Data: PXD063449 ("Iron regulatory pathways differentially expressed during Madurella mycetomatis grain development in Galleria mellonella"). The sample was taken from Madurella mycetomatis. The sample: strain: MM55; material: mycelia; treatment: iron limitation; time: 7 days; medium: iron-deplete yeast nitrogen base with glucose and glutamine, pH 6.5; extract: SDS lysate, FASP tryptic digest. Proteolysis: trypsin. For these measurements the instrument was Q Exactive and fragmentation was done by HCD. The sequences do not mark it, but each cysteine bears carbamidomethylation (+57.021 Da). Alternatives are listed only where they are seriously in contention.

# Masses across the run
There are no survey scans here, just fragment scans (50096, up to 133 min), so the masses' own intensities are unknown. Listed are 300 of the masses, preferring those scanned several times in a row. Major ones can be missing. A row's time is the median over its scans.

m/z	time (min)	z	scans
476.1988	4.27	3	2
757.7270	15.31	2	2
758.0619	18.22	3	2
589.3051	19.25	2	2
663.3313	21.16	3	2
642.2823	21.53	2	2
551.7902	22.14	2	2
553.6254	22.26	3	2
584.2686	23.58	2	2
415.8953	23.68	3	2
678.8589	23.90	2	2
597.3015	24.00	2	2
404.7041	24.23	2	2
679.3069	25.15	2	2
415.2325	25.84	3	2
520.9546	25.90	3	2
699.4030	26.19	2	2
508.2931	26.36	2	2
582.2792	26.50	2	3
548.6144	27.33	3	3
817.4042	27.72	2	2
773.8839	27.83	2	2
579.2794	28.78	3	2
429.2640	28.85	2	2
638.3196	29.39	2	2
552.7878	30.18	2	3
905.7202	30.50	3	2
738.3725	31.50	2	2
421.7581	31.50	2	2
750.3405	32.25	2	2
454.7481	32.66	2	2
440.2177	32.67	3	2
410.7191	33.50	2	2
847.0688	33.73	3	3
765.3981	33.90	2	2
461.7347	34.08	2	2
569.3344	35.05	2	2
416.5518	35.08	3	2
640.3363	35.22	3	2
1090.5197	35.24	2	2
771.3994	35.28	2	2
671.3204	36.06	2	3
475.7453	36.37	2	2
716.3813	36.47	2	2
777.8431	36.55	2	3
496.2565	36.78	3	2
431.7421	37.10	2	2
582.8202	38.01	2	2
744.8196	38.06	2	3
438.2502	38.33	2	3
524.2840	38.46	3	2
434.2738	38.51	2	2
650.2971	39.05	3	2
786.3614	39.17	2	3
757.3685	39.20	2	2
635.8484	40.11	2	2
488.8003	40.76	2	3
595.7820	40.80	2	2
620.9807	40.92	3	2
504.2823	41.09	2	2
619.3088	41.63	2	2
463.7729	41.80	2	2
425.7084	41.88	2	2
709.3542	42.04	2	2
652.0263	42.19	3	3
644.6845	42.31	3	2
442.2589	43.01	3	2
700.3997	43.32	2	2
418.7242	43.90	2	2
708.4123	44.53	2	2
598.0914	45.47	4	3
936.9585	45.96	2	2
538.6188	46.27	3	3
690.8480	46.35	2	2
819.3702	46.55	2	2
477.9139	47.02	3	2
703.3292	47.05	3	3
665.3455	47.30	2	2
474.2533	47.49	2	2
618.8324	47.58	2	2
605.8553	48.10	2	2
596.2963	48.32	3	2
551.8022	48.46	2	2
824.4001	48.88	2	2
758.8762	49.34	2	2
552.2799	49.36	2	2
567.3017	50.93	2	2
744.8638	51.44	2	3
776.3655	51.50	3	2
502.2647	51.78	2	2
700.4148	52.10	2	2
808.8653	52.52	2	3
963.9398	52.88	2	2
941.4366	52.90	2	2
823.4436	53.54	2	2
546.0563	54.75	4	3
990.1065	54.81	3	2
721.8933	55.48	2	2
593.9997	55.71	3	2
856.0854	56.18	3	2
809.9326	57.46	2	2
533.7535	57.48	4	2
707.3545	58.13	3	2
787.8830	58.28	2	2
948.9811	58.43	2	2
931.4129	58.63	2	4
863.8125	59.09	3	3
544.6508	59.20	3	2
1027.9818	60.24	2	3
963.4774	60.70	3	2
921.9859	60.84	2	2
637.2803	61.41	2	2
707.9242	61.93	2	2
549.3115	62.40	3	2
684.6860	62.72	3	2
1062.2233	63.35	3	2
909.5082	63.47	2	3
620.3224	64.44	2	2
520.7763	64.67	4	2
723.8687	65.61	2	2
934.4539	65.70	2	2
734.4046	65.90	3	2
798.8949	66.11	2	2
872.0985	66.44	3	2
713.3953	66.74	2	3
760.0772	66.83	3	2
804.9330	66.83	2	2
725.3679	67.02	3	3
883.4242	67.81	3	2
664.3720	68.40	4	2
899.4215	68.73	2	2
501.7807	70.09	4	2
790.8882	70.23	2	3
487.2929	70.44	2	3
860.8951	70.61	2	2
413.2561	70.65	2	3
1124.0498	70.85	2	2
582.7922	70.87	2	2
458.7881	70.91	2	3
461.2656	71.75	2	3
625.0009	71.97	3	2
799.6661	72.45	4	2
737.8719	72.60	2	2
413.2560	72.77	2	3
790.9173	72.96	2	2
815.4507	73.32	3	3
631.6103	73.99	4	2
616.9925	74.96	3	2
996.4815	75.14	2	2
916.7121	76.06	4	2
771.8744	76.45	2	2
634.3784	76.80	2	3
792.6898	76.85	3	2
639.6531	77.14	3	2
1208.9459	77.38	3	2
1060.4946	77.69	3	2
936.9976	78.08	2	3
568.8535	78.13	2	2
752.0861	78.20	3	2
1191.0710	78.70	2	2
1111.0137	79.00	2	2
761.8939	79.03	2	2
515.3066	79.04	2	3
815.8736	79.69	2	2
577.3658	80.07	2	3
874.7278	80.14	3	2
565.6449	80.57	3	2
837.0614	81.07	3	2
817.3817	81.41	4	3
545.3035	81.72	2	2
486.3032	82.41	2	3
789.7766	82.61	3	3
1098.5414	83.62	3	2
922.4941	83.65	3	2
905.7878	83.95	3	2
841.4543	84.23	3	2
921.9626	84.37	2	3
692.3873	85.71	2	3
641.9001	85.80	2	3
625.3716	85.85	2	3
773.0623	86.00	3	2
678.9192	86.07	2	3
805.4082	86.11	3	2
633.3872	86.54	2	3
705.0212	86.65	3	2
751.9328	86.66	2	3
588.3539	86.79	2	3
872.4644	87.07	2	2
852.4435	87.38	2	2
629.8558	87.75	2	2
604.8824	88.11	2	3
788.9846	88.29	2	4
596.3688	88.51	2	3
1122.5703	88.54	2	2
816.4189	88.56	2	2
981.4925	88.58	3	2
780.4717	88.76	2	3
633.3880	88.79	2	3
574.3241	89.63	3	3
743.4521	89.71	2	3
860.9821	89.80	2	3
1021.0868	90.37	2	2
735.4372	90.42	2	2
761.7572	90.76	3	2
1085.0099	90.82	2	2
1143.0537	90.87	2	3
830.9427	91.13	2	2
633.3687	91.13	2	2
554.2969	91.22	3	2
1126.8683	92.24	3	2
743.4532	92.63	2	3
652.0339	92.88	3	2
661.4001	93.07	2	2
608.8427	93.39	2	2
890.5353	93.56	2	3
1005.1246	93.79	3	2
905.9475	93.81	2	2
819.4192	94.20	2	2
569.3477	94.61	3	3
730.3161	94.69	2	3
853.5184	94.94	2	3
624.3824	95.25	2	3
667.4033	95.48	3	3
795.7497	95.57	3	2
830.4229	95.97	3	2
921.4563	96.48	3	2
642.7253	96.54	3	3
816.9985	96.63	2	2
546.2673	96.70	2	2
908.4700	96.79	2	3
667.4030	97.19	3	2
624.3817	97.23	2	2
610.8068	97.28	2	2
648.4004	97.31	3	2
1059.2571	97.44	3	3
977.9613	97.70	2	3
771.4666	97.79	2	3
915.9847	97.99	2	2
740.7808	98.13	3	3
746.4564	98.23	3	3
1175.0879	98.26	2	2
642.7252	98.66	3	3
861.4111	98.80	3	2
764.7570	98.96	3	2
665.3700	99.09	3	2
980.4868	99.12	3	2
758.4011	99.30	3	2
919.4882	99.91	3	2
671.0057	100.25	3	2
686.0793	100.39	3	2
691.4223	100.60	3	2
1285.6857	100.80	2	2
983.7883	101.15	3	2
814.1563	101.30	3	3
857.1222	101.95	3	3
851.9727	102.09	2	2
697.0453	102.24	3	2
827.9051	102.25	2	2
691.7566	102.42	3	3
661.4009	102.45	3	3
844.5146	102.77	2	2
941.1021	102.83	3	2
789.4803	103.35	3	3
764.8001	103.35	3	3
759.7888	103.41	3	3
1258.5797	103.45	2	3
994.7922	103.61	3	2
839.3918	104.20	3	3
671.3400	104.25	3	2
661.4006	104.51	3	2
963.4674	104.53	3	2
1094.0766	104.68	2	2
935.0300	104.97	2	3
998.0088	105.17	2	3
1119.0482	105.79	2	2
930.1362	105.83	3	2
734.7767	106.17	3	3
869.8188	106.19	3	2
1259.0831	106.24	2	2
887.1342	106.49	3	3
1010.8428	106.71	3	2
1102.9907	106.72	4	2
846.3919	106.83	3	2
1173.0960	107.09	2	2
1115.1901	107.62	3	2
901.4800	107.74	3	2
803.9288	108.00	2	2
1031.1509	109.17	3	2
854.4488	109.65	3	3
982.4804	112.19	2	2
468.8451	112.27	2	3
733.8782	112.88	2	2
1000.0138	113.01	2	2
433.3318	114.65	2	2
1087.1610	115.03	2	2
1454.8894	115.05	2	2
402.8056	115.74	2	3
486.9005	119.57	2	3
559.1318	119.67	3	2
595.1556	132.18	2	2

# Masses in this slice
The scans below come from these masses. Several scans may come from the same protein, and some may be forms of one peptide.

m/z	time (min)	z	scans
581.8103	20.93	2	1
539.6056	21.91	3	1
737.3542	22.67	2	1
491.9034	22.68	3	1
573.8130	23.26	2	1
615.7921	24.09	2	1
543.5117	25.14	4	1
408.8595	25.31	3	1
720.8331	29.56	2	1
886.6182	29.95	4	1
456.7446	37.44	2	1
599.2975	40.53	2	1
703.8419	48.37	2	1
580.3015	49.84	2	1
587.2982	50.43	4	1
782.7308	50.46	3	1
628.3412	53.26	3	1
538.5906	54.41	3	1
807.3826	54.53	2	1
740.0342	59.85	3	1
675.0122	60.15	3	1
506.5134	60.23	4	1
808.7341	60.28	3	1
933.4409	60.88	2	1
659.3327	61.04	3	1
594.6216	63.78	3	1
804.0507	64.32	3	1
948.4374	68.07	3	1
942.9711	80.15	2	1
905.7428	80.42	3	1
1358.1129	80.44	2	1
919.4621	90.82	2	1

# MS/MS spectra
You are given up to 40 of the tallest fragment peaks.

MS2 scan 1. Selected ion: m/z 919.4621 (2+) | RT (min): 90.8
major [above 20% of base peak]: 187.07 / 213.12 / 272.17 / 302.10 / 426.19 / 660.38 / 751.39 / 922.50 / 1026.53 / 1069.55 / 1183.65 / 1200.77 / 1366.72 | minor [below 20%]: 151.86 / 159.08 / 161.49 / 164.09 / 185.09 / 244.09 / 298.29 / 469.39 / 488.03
Putative peptide: ADGEVPSLFFDGFAIPR
How sure: 0.90
From: UDP-glucose:glycoprotein glucosyltransferase (MMYC01_208617, A0A175VUN3)
Peak annotations:
a(2)	159.08
b(2)	187.07
b(3)	244.09
y(2)	272.17
int DGE	302.10
y(6)	660.38
y(9)	1069.55
y(12)	1366.72

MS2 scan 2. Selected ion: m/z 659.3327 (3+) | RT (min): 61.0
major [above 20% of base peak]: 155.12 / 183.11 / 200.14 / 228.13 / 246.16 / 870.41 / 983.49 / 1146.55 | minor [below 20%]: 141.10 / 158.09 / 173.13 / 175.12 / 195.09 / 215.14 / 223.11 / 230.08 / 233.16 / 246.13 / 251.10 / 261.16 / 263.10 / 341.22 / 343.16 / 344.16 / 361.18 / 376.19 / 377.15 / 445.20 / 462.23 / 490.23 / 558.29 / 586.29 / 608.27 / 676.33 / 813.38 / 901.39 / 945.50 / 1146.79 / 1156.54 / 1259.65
Putative peptide: NILFDNIYIGHSVEDAR
How sure: 0.99
From: Calnexin (MMYC01_207645, A0A175VV02)
Peak annotations:
y(1)-NH3	158.09
y(1)	175.12
int GH	195.09
a(2)	200.14
b(2)	228.13
int DN	230.08
int LF-CO	233.16
y(2)	246.16
int LF	261.16
int FD	263.10
b(3)	341.22
int DNI	343.16
y(3)-NH3	344.16
y(3)	361.18
int LFD	376.19
int FDN	377.15
y(4)	490.23
b(5)-NH3	586.29
y(6)	676.33
y(7)	813.38
y(8)	870.41
y(9)	983.49
y(10)	1146.55
y(11)	1259.65

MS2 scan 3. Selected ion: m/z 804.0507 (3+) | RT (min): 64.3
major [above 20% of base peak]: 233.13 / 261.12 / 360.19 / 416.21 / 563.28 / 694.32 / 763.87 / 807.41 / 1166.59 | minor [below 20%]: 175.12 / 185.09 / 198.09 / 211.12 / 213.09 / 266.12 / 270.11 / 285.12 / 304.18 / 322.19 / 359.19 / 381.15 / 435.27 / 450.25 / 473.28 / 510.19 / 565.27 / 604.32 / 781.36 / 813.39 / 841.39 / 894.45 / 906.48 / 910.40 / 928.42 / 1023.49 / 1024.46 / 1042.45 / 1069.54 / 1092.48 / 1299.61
Putative peptide: ALHQDEFSNTTPYVIMFGPDK
How sure: 0.99
From: Calnexin (MMYC01_207645, A0A175VV02)
Peak annotations:
int PD-CO	185.09
int PD	213.09
int PY-CO	233.13
int PY	261.12
int HQ	266.12
int GPD	270.11
b(3)-H2O	304.18
b(3)	322.19
y(3)	359.19
int PYV	360.19
int HQD	381.15
y(4)	416.21
b(4)	450.25
int PYVI	473.28
int HQDE	510.19
y(5)	563.28
b(5)	565.27
int PYVIM	604.32
b(6)	694.32
y(7)	807.41
a(7)	813.39
b(7)	841.39
y(8)	906.48
b(8)-H2O	910.40
b(8)	928.42
b(9)	1042.45
y(9)	1069.54
y(10)	1166.59

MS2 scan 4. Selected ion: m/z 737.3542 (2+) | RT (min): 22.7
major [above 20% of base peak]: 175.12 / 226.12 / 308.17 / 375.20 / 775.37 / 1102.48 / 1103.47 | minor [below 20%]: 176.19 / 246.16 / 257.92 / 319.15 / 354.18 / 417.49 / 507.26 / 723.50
Putative peptide: DKKPDDWVDEAR
How sure: 0.90
From: Calnexin (MMYC01_207645, A0A175VV02)
Peak annotations:
y(1)	175.12
b(2)-H2O	226.12
y(2)	246.16
y(3)	375.20
y(6)	775.37
y(9)	1102.48

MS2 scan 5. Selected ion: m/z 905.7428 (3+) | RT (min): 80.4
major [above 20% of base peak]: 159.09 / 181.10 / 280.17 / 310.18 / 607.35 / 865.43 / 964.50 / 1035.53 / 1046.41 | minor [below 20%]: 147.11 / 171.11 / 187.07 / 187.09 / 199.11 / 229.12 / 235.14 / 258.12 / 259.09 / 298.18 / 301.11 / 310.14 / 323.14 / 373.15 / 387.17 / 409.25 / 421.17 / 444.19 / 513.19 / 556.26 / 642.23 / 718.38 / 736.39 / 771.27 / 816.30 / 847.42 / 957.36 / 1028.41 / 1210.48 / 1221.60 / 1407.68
Putative peptide: ETQGDEEWAYVGEWAVEEPTVYK
How sure: 0.99
From: Calnexin (MMYC01_207645, A0A175VV02)
Peak annotations:
y(1)	147.11
imm. W	159.09
int AV	171.11
int PT-H2O	181.10
int GE	187.07
int PT	199.11
int VE	229.12
int WA	258.12
int EE	259.09
int PTV-H2O	280.17
int PTV	298.18
int QGD	301.11
y(2)	310.18
int GEW	373.15
int EWA	387.17
y(3)	409.25
int GEWA	444.19
b(5)-H2O	513.19
y(5)	607.35
b(6)-H2O	642.23
y(6)-H2O	718.38
y(6)	736.39
b(7)-H2O	771.27
y(7)-H2O	847.42
y(7)	865.43
b(8)-H2O	957.36
y(8)	964.50
b(9)-H2O	1028.41
y(9)	1035.53
b(9)	1046.41
y(10)	1221.60
y(12)	1407.68

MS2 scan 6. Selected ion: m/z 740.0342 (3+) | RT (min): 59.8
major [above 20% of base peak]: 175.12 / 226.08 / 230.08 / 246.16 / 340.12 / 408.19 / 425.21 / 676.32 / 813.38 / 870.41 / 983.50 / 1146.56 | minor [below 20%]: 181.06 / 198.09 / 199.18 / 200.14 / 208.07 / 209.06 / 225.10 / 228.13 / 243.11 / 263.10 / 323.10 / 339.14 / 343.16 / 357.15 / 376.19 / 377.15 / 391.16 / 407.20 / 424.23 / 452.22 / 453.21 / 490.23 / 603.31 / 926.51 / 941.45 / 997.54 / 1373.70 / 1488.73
Against scan 2, this peptide measures about 242.10 Da heavier. Recurring here: scan 2's y(1), y(2), y(4), y(6), y(7), y(8), y(9) and y(10).
Putative peptide: QNNILFDNIYIGHSVEDAR
How sure: 0.99
From: Calnexin (MMYC01_207645, A0A175VV02)
Peak annotations:
y(1)	175.12
int NI-CO	200.14
b(2)-H2O	225.10
b(2)-NH3	226.08
int NI	228.13
int DN	230.08
b(2)	243.11
y(2)	246.16
int FD	263.10
b(3)-H2O	339.14
b(3)-NH3	340.12
int DNI	343.16
b(3)	357.15
int LFD	376.19
int FDN	377.15
y(7)++	407.20
b(4)-H2O	452.22
b(4)-NH3	453.21
y(4)	490.23
y(6)	676.32
y(7)	813.38
y(8)	870.41
b(8)-H2O	941.45
y(9)	983.50
y(10)	1146.56
y(12)	1373.70
y(13)	1488.73

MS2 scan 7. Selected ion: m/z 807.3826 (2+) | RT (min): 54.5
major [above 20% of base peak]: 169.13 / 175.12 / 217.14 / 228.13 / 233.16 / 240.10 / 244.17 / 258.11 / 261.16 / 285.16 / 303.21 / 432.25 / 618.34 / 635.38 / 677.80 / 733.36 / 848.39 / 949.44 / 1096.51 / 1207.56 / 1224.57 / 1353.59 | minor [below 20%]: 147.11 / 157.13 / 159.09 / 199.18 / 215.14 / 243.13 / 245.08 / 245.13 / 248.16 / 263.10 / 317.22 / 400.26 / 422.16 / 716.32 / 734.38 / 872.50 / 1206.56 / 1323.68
Putative peptide: FLEQFTDDWEKR
How sure: 0.99
From: Calnexin (MMYC01_207645, A0A175VV02)
Peak annotations:
imm. W	159.09
y(1)	175.12
int LE-CO	215.14
a(2)	233.16
int EQ-H2O	240.10
int LE	243.13
int EQ	258.11
b(2)	261.16
y(2)	303.21
y(3)	432.25
y(4)	618.34
y(5)-NH3	716.32
y(5)	733.36
y(6)	848.39
y(7)	949.44
y(8)	1096.51
y(9)-H2O	1206.56
y(9)-NH3	1207.56
y(9)	1224.57
y(10)	1353.59

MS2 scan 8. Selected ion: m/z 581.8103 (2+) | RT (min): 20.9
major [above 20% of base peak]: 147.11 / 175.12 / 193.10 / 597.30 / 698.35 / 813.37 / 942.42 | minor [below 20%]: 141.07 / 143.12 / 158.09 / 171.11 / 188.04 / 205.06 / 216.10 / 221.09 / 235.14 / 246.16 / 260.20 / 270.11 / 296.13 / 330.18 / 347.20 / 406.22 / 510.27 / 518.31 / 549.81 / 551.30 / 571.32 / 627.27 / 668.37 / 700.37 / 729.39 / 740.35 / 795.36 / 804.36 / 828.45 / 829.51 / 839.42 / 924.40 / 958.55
Putative peptide: GM[Oxidation]EGDKGLVIK
How sure: 0.90
From: Calnexin (MMYC01_207645, A0A175VV02)
Peak annotations:
b(2)-CH4SO	141.07
y(1)	147.11
b(2)	205.06
y(2)	260.20
b(3)-CH4SO	270.11
precursor-CH4SO++	549.81
b(7)-CH4SO	627.27
b(8)-CH4SO	740.35
b(8)	804.36
y(8)	829.51
b(9)-CH4SO	839.42
y(9)	958.55

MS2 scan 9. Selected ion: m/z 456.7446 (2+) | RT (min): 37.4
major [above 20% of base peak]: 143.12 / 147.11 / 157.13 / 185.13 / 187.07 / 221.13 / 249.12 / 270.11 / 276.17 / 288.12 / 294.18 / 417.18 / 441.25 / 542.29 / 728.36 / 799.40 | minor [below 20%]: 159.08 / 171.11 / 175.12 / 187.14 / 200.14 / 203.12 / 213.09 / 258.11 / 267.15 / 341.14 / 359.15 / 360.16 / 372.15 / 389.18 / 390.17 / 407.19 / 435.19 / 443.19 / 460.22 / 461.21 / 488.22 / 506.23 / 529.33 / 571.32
Putative peptide: LAGETFFK
How sure: 0.99
From: Calnexin (MMYC01_207645, A0A175VV02)
Peak annotations:
y(1)	147.11
a(2)	157.13
int GE-CO	159.08
b(2)	185.13
int GE	187.07
int TF-CO	221.13
int TF	249.12
int AGE	258.11
int GET-H2O	270.11
y(2)-H2O	276.17
int GET	288.12
y(2)	294.18
int AGET	359.15
int GETF	435.19
y(3)	441.25
y(4)	542.29
y(6)	728.36
y(7)	799.40

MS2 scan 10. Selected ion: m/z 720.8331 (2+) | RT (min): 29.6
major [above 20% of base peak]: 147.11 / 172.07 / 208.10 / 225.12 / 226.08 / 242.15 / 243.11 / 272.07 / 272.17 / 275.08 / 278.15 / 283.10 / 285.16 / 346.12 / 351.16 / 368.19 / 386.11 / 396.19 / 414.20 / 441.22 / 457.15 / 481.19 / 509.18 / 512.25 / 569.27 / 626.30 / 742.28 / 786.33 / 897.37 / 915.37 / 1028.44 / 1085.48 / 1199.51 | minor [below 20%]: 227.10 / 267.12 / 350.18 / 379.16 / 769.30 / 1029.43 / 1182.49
Putative peptide: LQNGLECGGAYMK
How sure: 0.99
From: Calnexin (MMYC01_207645, A0A175VV02)
Peak annotations:
y(1)	147.11
int NG	172.07
b(2)-NH3	225.12
b(2)	242.15
int QN	243.11
int CGG	275.08
y(2)	278.15
int NGL	285.16
int CGGA	346.12
b(4)-NH3	396.19
int NGLE	414.20
y(3)	441.22
y(4)	512.25
y(5)	569.27
y(6)	626.30
y(7)-NH3	769.30
y(7)	786.33
y(8)-H2O	897.37
y(8)	915.37
y(10)	1085.48
y(11)-NH3	1182.49
y(11)	1199.51

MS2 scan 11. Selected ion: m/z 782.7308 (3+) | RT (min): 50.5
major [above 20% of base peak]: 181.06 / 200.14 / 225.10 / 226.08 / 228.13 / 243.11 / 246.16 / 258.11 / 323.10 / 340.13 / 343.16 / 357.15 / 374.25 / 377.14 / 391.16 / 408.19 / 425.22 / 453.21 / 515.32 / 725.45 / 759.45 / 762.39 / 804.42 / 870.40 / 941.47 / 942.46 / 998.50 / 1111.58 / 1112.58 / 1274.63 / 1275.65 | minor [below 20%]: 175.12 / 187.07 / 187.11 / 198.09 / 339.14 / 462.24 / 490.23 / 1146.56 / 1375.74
Relative to scan 6, the neutral mass is about 128.09 Da heavier. Recurring here: that scan's b(2) and b(3). Shifted by that mass: scan 6's y(2) to 374.25 (y(3) here), y(6) to 804.42 (y(7) here), y(7) to 941.47 (y(8) here), y(8) to 998.50 (y(9) here), y(9) to 1111.58 (y(10) here).
Putative peptide: QNNILFDNIYIGHSVEDARK
How sure: 0.90
From: Calnexin (MMYC01_207645, A0A175VV02)
Peak annotations:
int DA	187.07
int SV	187.11
int NI-CO	200.14
b(2)-H2O	225.10
b(2)-NH3	226.08
int NI	228.13
b(2)	243.11
b(3)-H2O	339.14
b(3)-NH3	340.13
int DNI	343.16
b(3)	357.15
y(3)	374.25
int FDN	377.14
b(4)-NH3	453.21
y(8)-H2O++	462.24
int LFDN	490.23
y(7)	804.42
y(8)	941.47
y(9)	998.50
y(10)	1111.58
y(10) 13C	1112.58

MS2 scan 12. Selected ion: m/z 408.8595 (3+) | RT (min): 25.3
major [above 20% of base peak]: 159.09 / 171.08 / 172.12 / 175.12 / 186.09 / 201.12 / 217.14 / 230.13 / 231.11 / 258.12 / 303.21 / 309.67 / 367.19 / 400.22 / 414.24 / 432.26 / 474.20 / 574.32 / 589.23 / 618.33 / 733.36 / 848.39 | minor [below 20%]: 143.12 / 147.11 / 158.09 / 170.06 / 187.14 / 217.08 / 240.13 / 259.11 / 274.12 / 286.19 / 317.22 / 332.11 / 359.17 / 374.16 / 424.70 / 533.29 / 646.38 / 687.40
Against scan 7, the neutral mass is about 389.19 Da lighter. Shared peaks include scan 7's y(1), y(2), y(3), y(4), y(5) and y(6).
Putative peptide: QFTDDWEKR
How sure: 0.99
From: Calnexin (MMYC01_207645, A0A175VV02)
Peak annotations:
y(1)-NH3	158.09
imm. W	159.09
y(1)	175.12
int TD	217.08
b(2)-H2O	258.12
b(2)-NH3	259.11
y(2)-NH3	286.19
y(2)	303.21
y(4)++	309.67
int TDD	332.11
b(3)-H2O	359.17
y(5)++	367.19
y(3)-H2O	414.24
y(6)++	424.70
y(3)	432.26
b(4)-H2O	474.20
b(5)-H2O	589.23
y(4)	618.33
y(5)	733.36
y(6)	848.39

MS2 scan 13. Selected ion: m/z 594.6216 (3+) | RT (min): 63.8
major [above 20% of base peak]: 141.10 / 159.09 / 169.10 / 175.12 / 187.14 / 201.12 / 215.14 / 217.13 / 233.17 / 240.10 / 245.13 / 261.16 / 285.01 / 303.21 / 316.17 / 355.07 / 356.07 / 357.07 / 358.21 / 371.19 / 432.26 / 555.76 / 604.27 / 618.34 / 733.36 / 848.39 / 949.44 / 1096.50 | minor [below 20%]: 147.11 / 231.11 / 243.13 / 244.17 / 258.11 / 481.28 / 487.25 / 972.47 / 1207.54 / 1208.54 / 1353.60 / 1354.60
Compared with scan 7, the neutral mass is about 168.09 Da heavier. Recurring here: scan 7's y(2), y(3), y(4), y(5), y(6), y(7), y(8) and y(10).
Putative peptide: APFLEQFTDDWEKR
How sure: 0.99
From: Calnexin (MMYC01_207645, A0A175VV02)
Peak annotations:
a(2)	141.10
imm. W	159.09
b(2)	169.10
y(1)	175.12
int LE-CO	215.14
int PF-CO	217.13
int FL-CO	233.17
int EQ-H2O	240.10
int LE	243.13
int PF	245.13
int EQ	258.11
int FL	261.16
y(2)	303.21
b(3)	316.17
int PFL	358.21
int LEQ	371.19
y(3)	432.26
int PFLE	487.25
y(9)-NH3++	604.27
y(4)	618.34
y(5)	733.36
y(6)	848.39
y(7)	949.44
y(8)	1096.50
y(9)-NH3	1207.54
y(9)-NH3 13C	1208.54
y(10)	1353.60
y(10) 13C	1354.60

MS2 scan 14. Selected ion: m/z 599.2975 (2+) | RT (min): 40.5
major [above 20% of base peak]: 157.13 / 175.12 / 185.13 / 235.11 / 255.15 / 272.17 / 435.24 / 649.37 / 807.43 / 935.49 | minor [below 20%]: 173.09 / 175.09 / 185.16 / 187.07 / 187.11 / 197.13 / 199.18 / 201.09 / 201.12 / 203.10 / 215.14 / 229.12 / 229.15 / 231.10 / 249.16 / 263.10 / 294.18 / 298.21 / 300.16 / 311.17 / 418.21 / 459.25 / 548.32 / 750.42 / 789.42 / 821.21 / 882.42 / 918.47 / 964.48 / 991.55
Putative peptide: DFQGTTLYPR
How sure: 0.99
From: UDP-glucose:glycoprotein glucosyltransferase (MMYC01_208617, A0A175VUN3)
Peak annotations:
y(1)	175.12
int TL-H2O	197.13
int TT	203.10
int TL	215.14
a(2)	235.11
y(2)-NH3	255.15
b(2)	263.10
y(2)	272.17
y(3)-NH3	418.21
y(3)	435.24
y(8)-H2O++	459.25
y(4)	548.32
y(5)	649.37
y(6)	750.42
y(7)-H2O	789.42
y(7)	807.43
y(8)-NH3	918.47
y(8)	935.49

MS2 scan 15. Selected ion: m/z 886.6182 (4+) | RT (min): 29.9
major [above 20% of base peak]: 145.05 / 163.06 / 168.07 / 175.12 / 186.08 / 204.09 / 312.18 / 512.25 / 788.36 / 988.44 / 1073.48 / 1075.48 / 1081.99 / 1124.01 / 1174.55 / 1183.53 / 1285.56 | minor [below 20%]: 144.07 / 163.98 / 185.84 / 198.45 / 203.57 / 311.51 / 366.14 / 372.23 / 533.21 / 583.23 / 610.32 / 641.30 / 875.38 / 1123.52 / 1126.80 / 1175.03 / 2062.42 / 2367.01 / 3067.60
Putative peptide: YSTSLDAHN[Glycan:HexNAc2Hex6]VSAEFEAEHR with an M+2 precursor
How sure: 0.90
From: UDP-glucose:glycoprotein glucosyltransferase (MMYC01_208617, A0A175VUN3)
Peak annotations:
oxonium HexNAc fragment	144.07
oxonium HexNAc-2H2O	168.07
y(1)	175.12
oxonium HexNAc-H2O	186.08
oxonium HexNAc	204.09
y(2)	312.18
oxonium HexHexNAc	366.14
y(4)	512.25
y(5)	641.30
y(6)	788.36
b(8)	875.38
y(8)	988.44
y(9)	1075.48
Y0++	1081.99
y(10)	1174.55
Y1++	1183.53

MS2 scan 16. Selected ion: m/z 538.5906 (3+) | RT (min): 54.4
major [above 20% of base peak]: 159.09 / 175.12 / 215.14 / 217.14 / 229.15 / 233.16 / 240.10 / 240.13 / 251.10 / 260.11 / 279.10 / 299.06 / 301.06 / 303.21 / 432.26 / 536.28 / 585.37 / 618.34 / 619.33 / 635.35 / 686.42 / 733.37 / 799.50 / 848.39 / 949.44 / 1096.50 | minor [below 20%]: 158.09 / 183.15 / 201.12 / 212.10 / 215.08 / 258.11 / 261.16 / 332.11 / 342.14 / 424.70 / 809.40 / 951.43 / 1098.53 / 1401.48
Same neutral mass as scan 7, at another charge and at about the same time. The peaks in common include scan 7's y(1), y(2), y(3), y(4), y(5), y(6), y(7) and y(8).
Putative peptide: FLEQFTDDWEKR
How sure: 0.99
From: Calnexin (MMYC01_207645, A0A175VV02)
Peak annotations:
y(1)-NH3	158.09
imm. W	159.09
y(1)	175.12
a(2)	233.16
int EQ-H2O	240.10
int EQ	258.11
b(2)	261.16
y(2)	303.21
int TDD	332.11
y(6)++	424.70
y(3)	432.26
y(4)	618.34
y(5)	733.37
y(6)	848.39
y(7)	949.44
y(8)	1096.50

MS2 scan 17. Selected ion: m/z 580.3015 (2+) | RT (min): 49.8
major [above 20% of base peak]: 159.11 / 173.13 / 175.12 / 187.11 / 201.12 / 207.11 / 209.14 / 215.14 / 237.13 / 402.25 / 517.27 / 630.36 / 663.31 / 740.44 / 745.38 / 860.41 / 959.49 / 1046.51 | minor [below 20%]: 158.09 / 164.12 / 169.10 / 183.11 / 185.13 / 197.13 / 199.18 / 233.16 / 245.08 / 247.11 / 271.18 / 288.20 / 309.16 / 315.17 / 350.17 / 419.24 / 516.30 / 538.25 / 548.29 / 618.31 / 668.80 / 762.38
Putative peptide: ISVDDLDNLR
How sure: 0.99
From: UDP-glucose:glycoprotein glucosyltransferase (MMYC01_208617, A0A175VUN3)
Peak annotations:
y(1)-NH3	158.09
int SV-CO	159.11
int SV-H2O	169.10
a(2)	173.13
y(1)	175.12
b(2)-H2O	183.11
int SV	187.11
b(2)	201.12
y(2)-NH3	271.18
y(2)	288.20
y(3)	402.25
y(4)	517.27
y(5)	630.36
y(6)	745.38
y(7)	860.41
y(8)	959.49
y(9)	1046.51

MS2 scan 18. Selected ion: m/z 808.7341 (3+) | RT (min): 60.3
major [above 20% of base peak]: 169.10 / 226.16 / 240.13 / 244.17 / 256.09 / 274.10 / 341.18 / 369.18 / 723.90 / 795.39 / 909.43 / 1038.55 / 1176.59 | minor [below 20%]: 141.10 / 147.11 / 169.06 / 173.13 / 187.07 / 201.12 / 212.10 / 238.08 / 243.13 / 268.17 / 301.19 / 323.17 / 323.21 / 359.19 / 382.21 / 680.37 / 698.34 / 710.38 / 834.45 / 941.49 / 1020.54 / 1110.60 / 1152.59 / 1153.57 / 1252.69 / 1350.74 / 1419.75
Putative peptide: EGSLLEDFNPAVNPPKEIDDPK
How sure: 0.90
From: Calnexin (MMYC01_207645, A0A175VV02)
Peak annotations:
int PA-CO	141.10
y(1)	147.11
b(2)-H2O	169.06
int PA	169.10
int SL-CO	173.13
b(2)	187.07
int SL	201.12
int NP	212.10
y(2)-H2O	226.16
int LE	243.13
y(2)	244.17
b(3)-H2O	256.09
int PAV	268.17
b(3)	274.10
int PPK	323.21
y(3)-H2O	341.18
y(3)	359.19
b(4)-H2O	369.18
int NPAV	382.21
int PPKEID	680.37
y(6)-H2O	698.34
y(13)++	710.38
y(8)	941.49
y(9)-H2O	1020.54
y(9)	1038.55
y(10)	1152.59
y(13)	1419.75

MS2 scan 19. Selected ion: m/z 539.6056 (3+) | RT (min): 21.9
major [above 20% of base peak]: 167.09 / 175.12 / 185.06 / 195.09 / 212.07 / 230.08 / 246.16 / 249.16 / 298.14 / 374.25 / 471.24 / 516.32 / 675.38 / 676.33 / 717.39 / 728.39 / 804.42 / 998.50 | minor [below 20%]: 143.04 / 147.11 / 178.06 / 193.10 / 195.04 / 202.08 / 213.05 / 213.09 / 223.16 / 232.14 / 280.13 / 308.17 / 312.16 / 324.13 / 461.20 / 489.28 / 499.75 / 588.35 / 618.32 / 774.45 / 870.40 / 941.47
Against scan 11, this peptide measures about 729.38 Da lighter. The peaks in common include that scan's y(3), y(7), y(8) and y(9).
Putative peptide: DNIYIGHSVEDARK
How sure: 0.99
From: Calnexin (MMYC01_207645, A0A175VV02)
Peak annotations:
y(1)	147.11
int GH-CO	167.09
int GH	195.09
a(2)	202.08
b(2)-H2O	212.07
b(2)-NH3	213.05
b(2)	230.08
int IGH	308.17
y(3)	374.25
y(8)++	471.24
y(4)	489.28
y(9)++	499.75
y(5)	618.32
b(6)	676.33
y(6)	717.39
y(7)	804.42
y(8)	941.47
y(9)	998.50

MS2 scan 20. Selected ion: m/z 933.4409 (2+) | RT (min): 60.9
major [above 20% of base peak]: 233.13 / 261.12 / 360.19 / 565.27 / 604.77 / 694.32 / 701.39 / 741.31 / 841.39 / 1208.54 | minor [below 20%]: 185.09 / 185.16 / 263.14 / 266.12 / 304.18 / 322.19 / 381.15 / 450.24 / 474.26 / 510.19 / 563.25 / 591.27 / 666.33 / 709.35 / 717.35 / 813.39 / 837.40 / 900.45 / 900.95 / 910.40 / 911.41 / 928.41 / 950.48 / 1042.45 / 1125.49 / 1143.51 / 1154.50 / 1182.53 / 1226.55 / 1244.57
Relative to scan 3, this peptide measures about 544.26 Da lighter. Shared peaks include that scan's b(3), b(4), b(5), b(6), b(7), b(8) and b(9). Shifted by that mass: that scan's y(7) to 263.14 (y(2) here).
Putative peptide: ALHQDEFSNTTPYVIM
How sure: 0.99
From: Calnexin (MMYC01_207645, A0A175VV02)
Peak annotations:
y(2)	263.14
b(3)-H2O	304.18
b(3)	322.19
int PYV	360.19
int HQD	381.15
b(4)	450.24
int HQDE	510.19
b(10)-H2O++	563.25
b(5)	565.27
b(6)	694.32
a(7)	813.39
b(7)	841.39
b(8)-H2O	910.40
b(8)	928.41
b(9)	1042.45
b(10)-H2O	1125.49
b(10)	1143.51
b(11)-H2O	1226.55
b(11)	1244.57

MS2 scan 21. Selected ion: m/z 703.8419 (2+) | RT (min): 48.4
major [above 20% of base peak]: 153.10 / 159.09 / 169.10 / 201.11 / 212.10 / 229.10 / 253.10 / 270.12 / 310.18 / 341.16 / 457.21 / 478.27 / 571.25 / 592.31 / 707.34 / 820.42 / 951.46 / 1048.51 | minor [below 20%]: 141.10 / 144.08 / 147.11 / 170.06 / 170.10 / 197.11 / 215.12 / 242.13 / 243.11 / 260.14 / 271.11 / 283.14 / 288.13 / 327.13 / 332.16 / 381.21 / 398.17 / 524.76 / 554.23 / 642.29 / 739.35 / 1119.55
Putative peptide: WTAPMIDNPAYK
How sure: 0.99
From: Calnexin (MMYC01_207645, A0A175VV02)
Peak annotations:
int AP-CO	141.10
y(1)	147.11
imm. W	159.09
int AP	169.10
int PM-CO	201.11
int NP	212.10
int PM	229.10
a(2)	260.14
b(2)-H2O	270.12
int NPA	283.14
b(2)	288.13
y(2)	310.18
int DNP	327.13
int PAY	332.16
b(3)-H2O	341.16
y(3)	381.21
int DNPA	398.17
int PMID	457.21
y(4)	478.27
y(9)++	524.76
int PMIDN	571.25
y(5)	592.31
y(6)	707.34
y(7)	820.42
y(8)	951.46
y(9)	1048.51
y(10)	1119.55

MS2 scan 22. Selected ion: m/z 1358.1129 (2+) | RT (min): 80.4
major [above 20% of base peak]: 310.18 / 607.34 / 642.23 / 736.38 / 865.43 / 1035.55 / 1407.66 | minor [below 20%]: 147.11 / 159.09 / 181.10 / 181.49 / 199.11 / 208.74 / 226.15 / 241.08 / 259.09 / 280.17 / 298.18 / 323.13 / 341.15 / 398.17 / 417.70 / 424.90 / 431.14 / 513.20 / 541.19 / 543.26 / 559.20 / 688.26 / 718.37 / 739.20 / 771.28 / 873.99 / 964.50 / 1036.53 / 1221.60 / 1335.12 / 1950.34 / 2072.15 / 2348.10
The same neutral mass as scan 5, in a different charge state and at about the same time. Shared peaks include scan 5's y(2), y(5), y(6), y(7), y(8), y(9), y(10) and y(12).
Putative peptide: ETQGDEEWAYVGEWAVEEPTVYK
How sure: 0.90
From: Calnexin (MMYC01_207645, A0A175VV02)
Peak annotations:
y(1)	147.11
imm. W	159.09
int PT-H2O	181.10
int PT	199.11
int EE-H2O	241.08
int EE	259.09
int PTV-H2O	280.17
int PTV	298.18
y(2)	310.18
b(3)-H2O	341.15
b(4)-H2O	398.17
int GDEE	431.14
b(5)-H2O	513.20
y(5)	607.34
b(6)-H2O	642.23
y(6)-H2O	718.37
y(6)	736.38
b(7)-H2O	771.28
y(7)	865.43
y(8)	964.50
y(9)	1035.55
y(10)	1221.60
y(12)	1407.66

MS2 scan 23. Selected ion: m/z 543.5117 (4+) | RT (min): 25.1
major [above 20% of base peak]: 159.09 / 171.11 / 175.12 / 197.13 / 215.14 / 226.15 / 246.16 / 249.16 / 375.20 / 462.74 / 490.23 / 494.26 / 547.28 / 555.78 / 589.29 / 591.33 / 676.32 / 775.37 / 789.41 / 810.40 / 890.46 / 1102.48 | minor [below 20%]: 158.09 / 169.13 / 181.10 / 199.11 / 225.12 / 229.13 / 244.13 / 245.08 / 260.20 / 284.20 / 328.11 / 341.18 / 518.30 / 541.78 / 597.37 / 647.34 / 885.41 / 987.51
Against scan 4, the neutral mass is about 697.32 Da heavier. Recurring here: that scan's y(1), y(2), y(3), y(6) and y(9).
Putative peptide: EIDDPKDKKPDDWVDEAR
How sure: 0.90
From: Calnexin (MMYC01_207645, A0A175VV02)
Peak annotations:
y(1)-NH3	158.09
imm. W	159.09
y(1)	175.12
a(2)	215.14
b(2)-H2O	225.12
y(2)-NH3	229.13
y(2)	246.16
int DDP	328.11
int DPK	341.18
y(3)	375.20
y(4)	490.23
y(5)	589.29
int PKDKK	597.37
y(6)	775.37
y(9)	1102.48

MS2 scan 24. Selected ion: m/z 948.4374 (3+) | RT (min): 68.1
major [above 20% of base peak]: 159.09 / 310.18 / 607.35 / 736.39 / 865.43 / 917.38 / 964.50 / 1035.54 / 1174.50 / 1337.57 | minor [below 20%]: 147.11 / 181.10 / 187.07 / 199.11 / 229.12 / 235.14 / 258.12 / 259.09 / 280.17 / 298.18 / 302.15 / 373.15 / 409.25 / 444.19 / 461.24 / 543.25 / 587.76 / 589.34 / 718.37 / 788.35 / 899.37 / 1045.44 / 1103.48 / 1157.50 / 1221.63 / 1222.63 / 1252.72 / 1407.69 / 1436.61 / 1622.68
Relative to scan 22, the neutral mass is about 128.08 Da heavier. The peaks in common include scan 22's y(2), y(5), y(6), y(7), y(8), y(9), y(10) and y(12).
Putative peptide: KETQGDEEWAYVGEWAVEEPTVYK
How sure: 0.99
From: Calnexin (MMYC01_207645, A0A175VV02)
Peak annotations:
y(1)	147.11
imm. W	159.09
int PT-H2O	181.10
int GE	187.07
int PT	199.11
int VE	229.12
int WA	258.12
int EE	259.09
int PTV-H2O	280.17
int PTV	298.18
y(2)	310.18
int GEW	373.15
y(3)	409.25
int GEWA	444.19
int PTVY	461.24
b(10)++	587.76
y(5)-H2O	589.34
y(5)	607.35
y(6)-H2O	718.37
y(6)	736.39
b(7)	788.35
y(7)	865.43
b(8)-H2O	899.37
b(8)	917.38
y(8)	964.50
y(9)	1035.54
b(9)	1103.48
b(10)-NH3	1157.50
b(10)	1174.50
y(10)	1221.63
y(10) 13C	1222.63
b(11)	1337.57
y(12)	1407.69
b(14)	1622.68

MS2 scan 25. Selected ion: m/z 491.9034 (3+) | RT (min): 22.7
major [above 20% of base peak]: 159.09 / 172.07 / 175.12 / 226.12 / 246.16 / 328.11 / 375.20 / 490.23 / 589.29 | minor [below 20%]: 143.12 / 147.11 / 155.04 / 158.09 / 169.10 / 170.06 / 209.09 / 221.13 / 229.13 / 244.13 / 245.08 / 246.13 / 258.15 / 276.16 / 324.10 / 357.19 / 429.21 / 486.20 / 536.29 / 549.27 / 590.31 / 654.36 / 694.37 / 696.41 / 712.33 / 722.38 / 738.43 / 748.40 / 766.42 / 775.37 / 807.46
The same neutral mass as scan 4, in a different charge state and at about the same time. The peaks in common include scan 4's y(1), y(2), y(3) and y(6).
Putative peptide: DKKPDDWVDEAR
How sure: 0.99
From: Calnexin (MMYC01_207645, A0A175VV02)
Peak annotations:
y(1)-NH3	158.09
imm. W	159.09
y(1)	175.12
b(2)-H2O	226.12
y(2)-NH3	229.13
b(2)	244.13
int DE	245.08
y(2)	246.16
int PDD	328.11
y(3)-H2O	357.19
y(3)	375.20
y(4)	490.23
y(5)	589.29
y(6)	775.37

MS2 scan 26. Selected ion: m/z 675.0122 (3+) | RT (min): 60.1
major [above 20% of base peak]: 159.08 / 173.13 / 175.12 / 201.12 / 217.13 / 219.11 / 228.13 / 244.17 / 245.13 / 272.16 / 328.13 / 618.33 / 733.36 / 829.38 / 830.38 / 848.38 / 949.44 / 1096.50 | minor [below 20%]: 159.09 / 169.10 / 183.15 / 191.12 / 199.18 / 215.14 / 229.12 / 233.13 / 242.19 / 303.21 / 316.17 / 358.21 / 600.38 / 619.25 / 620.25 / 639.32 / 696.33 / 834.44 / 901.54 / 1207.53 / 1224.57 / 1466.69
Against scan 13, this peptide measures about 241.17 Da heavier. Shared peaks include scan 13's y(1), y(2), y(4), y(5), y(6), y(7) and y(8).
Putative peptide: LKAPFLEQFTDDWEKR
How sure: 0.99
From: Calnexin (MMYC01_207645, A0A175VV02)
Peak annotations:
imm. W	159.09
y(1)	175.12
b(2)	242.19
y(2)	303.21
int APF	316.17
int PFL	358.21
y(4)	618.33
y(5)	733.36
y(6)-H2O	830.38
y(6)	848.38
y(7)	949.44
y(8)	1096.50
y(9)-NH3	1207.53
y(9)	1224.57
y(11)	1466.69

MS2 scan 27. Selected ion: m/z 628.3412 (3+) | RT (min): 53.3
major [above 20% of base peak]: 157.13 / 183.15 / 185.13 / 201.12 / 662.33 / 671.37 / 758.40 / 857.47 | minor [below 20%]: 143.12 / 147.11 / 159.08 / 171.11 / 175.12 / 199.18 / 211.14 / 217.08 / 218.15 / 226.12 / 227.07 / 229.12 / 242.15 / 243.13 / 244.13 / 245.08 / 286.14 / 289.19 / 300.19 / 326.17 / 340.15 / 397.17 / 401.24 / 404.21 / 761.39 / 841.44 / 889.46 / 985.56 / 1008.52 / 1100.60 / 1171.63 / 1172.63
Putative peptide: AIEDLGLADKVSGPLDAAK
How sure: 0.99
From: UDP-glucose:glycoprotein glucosyltransferase (MMYC01_208617, A0A175VUN3)
Peak annotations:
int LG-CO	143.12
y(1)	147.11
a(2)	157.13
int LG	171.11
int PL-CO	183.15
b(2)	185.13
y(2)-NH3	201.12
int PL	211.14
int ED-CO	217.08
y(2)	218.15
int ED-H2O	227.07
int DL	229.12
int GLA	242.15
int IE	243.13
int DK	244.13
int ED	245.08
int DLG	286.14
y(3)	289.19
int PLD	326.17
y(4)	404.21
y(7)	671.37
y(8)	758.40
y(17)-NH3++	841.44
y(9)	857.47
y(10)	985.56
y(11)	1100.60
y(12)	1171.63
y(12) 13C	1172.63

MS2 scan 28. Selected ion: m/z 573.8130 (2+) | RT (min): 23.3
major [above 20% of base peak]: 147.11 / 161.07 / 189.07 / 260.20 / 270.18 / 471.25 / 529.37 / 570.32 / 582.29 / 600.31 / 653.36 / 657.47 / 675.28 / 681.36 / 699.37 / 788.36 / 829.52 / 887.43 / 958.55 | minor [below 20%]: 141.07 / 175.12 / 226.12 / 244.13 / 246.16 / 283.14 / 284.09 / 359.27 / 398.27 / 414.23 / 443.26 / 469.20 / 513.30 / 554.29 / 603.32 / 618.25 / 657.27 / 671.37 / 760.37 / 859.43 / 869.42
Compared with scan 8, this peptide measures about 15.99 Da lighter. Recurring here: scan 8's y(1), y(2), y(8) and y(9). Shifted by that mass: that scan's b(2) to 189.07, b(8) to 788.36.
Putative peptide: GMEGDKGLVIK
How sure: 0.99
From: Calnexin (MMYC01_207645, A0A175VV02)
Peak annotations:
y(1)	147.11
a(2)	161.07
b(2)	189.07
int DK	244.13
y(2)	260.20
int GLV	270.18
y(3)	359.27
int KGLV	398.27
int DKGL	414.23
y(5)	529.37
b(6)	618.25
b(7)-H2O	657.27
y(6)	657.47
b(7)	675.28
b(8)	788.36
y(8)	829.52
a(9)	859.43
b(9)-H2O	869.42
b(9)	887.43
y(9)	958.55

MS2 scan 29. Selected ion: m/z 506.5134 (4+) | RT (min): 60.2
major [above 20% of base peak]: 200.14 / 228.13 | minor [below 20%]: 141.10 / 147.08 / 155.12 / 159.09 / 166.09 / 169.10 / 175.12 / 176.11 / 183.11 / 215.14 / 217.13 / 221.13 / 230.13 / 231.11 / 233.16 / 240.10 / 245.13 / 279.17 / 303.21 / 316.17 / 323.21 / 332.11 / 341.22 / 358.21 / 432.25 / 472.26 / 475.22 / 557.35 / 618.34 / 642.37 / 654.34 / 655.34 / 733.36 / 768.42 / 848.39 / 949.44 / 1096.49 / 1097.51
The same neutral mass as scan 26, in a different charge state and at about the same time. Shared peaks include scan 26's y(1), y(2), y(4), y(5), y(6) and y(7).
Putative peptide: LKAPFLEQFTDDWEKR
How sure: 0.99
From: Calnexin (MMYC01_207645, A0A175VV02)
Peak annotations:
imm. W	159.09
y(1)	175.12
y(5)+++	245.13
y(2)	303.21
int APF	316.17
int TDD	332.11
int PFL	358.21
y(3)	432.25
y(7)++	475.22
b(5)	557.35
y(4)	618.34
y(5)	733.36
y(6)	848.39
y(7)	949.44

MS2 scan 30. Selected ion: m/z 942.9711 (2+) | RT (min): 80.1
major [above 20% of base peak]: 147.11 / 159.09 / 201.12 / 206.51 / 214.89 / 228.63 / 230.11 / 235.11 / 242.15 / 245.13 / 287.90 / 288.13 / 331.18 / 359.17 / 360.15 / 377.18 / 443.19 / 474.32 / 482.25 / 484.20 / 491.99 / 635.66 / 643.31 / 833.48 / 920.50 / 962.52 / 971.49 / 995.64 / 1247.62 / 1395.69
Putative peptide: AASFIMQSESPFDTLLK
How sure: 0.90
From: UDP-glucose:glycoprotein glucosyltransferase (MMYC01_208617, A0A175VUN3)
Peak annotations:
y(1)	147.11
b(3)	230.11
b(4)-H2O	359.17
int PFD	360.15
b(4)	377.18
y(4)	474.32
y(7)	833.48
y(8)	920.50
y(11)-NH3	1247.62
y(12)	1395.69

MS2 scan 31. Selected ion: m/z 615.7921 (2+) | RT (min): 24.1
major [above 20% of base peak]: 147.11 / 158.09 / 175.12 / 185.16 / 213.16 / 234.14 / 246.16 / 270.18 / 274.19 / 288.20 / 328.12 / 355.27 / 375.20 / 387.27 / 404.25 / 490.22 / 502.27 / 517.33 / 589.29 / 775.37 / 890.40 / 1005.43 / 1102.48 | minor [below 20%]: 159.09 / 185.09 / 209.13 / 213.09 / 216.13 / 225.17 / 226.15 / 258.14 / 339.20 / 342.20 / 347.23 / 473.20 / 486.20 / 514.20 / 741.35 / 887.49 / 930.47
Compared with scan 25, this peptide measures about 243.12 Da lighter. Recurring here: scan 25's y(1), y(2), y(3), y(4), y(5) and y(6).
Putative peptide: KPDDWVDEAR
How sure: 0.99
From: Calnexin (MMYC01_207645, A0A175VV02)
Peak annotations:
y(1)-NH3	158.09
imm. W	159.09
y(1)	175.12
int PD-CO	185.09
b(2)-NH3	209.13
int PD	213.09
b(2)	226.15
y(2)	246.16
int PDD	328.12
y(3)	375.20
y(4)-NH3	473.20
y(4)	490.22
int PDDW	514.20
y(5)	589.29
y(6)	775.37
y(7)	890.40
y(8)	1005.43
y(9)	1102.48

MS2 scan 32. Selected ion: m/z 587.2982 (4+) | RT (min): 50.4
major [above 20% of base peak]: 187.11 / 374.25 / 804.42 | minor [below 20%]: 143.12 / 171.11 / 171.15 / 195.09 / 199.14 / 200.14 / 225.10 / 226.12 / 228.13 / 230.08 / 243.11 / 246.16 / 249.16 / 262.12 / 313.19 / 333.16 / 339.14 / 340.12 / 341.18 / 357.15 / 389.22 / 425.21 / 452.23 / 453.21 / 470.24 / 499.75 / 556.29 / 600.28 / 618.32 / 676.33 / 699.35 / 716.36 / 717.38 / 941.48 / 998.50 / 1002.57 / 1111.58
The same neutral mass as scan 11, in a different charge state and at about the same time. Shared peaks include that scan's b(2), b(3), y(3), y(7), y(8), y(9) and y(10).
Putative peptide: QNNILFDNIYIGHSVEDARK
How sure: 0.90
From: Calnexin (MMYC01_207645, A0A175VV02)
Peak annotations:
b(2)-H2O	225.10
b(2)	243.11
b(3)-H2O	339.14
b(3)-NH3	340.12
b(3)	357.15
y(3)	374.25
b(4)-H2O	452.23
b(4)-NH3	453.21
b(4)	470.24
y(9)++	499.75
y(10)++	556.29
y(5)	618.32
y(6)	717.38
y(7)	804.42
y(8)	941.48
y(9)	998.50
y(10)	1111.58

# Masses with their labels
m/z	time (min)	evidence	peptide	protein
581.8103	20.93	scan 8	GM[Oxidation]EGDKGLVIK	Calnexin (A0A175VV02)
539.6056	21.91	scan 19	DNIYIGHSVEDARK	Calnexin (A0A175VV02)
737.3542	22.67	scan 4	DKKPDDWVDEAR	Calnexin (A0A175VV02)
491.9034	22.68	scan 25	DKKPDDWVDEAR	Calnexin (A0A175VV02)
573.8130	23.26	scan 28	GMEGDKGLVIK	Calnexin (A0A175VV02)
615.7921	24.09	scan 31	KPDDWVDEAR	Calnexin (A0A175VV02)
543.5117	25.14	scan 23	EIDDPKDKKPDDWVDEAR	Calnexin (A0A175VV02)
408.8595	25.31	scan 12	QFTDDWEKR	Calnexin (A0A175VV02)
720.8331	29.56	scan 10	LQNGLECGGAYMK	Calnexin (A0A175VV02)
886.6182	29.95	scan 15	YSTSLDAHN[Glycan:HexNAc2Hex6]VSAEFEAEHR with an M+2 precursor	UDP-glucose:glycoprotein glucosyltransferase (A0A175VUN3)
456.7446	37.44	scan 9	LAGETFFK	Calnexin (A0A175VV02)
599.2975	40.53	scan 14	DFQGTTLYPR	UDP-glucose:glycoprotein glucosyltransferase (A0A175VUN3)
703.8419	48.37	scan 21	WTAPMIDNPAYK	Calnexin (A0A175VV02)
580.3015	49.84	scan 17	ISVDDLDNLR	UDP-glucose:glycoprotein glucosyltransferase (A0A175VUN3)
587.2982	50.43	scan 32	QNNILFDNIYIGHSVEDARK	Calnexin (A0A175VV02)
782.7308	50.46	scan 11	QNNILFDNIYIGHSVEDARK	Calnexin (A0A175VV02)
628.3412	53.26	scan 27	AIEDLGLADKVSGPLDAAK	UDP-glucose:glycoprotein glucosyltransferase (A0A175VUN3)
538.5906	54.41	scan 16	FLEQFTDDWEKR	Calnexin (A0A175VV02)
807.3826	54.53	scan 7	FLEQFTDDWEKR	Calnexin (A0A175VV02)
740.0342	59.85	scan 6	QNNILFDNIYIGHSVEDAR	Calnexin (A0A175VV02)
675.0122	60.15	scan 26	LKAPFLEQFTDDWEKR	Calnexin (A0A175VV02)
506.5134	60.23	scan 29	LKAPFLEQFTDDWEKR	Calnexin (A0A175VV02)
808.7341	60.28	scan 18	EGSLLEDFNPAVNPPKEIDDPK	Calnexin (A0A175VV02)
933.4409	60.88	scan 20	ALHQDEFSNTTPYVIM	Calnexin (A0A175VV02)
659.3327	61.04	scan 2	NILFDNIYIGHSVEDAR	Calnexin (A0A175VV02)
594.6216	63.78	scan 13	APFLEQFTDDWEKR	Calnexin (A0A175VV02)
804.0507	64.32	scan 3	ALHQDEFSNTTPYVIMFGPDK	Calnexin (A0A175VV02)
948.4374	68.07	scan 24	KETQGDEEWAYVGEWAVEEPTVYK	Calnexin (A0A175VV02)
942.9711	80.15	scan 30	AASFIMQSESPFDTLLK	UDP-glucose:glycoprotein glucosyltransferase (A0A175VUN3)
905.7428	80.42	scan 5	ETQGDEEWAYVGEWAVEEPTVYK	Calnexin (A0A175VV02)
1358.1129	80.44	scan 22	ETQGDEEWAYVGEWAVEEPTVYK	Calnexin (A0A175VV02)
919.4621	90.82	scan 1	ADGEVPSLFFDGFAIPR	UDP-glucose:glycoprotein glucosyltransferase (A0A175VUN3)

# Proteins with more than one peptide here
- Scans 1, 14, 15, 17, 27 and 30: 6 peptides of UDP-glucose:glycoprotein glucosyltransferase (MMYC01_208617, A0A175VUN3). These scans cover residues 297-313, 321-339, 593-609, 843-861, 1008-1017 and 1128-1137 of its 1508 residues.
- Scans 2, 3, 4, 5, 6, 7, 8, 9, 10, 11, 12, 13, 16, 18, 19, 20, 21, 22, 23, 24, 25, 26, 28, 29, 31 and 32: 20 peptides of Calnexin (MMYC01_207645, A0A175VV02). These scans cover residues 52-67, 75-109, 140-152, 159-179, 241-274, 365-376 and 412-439 of its 571 residues.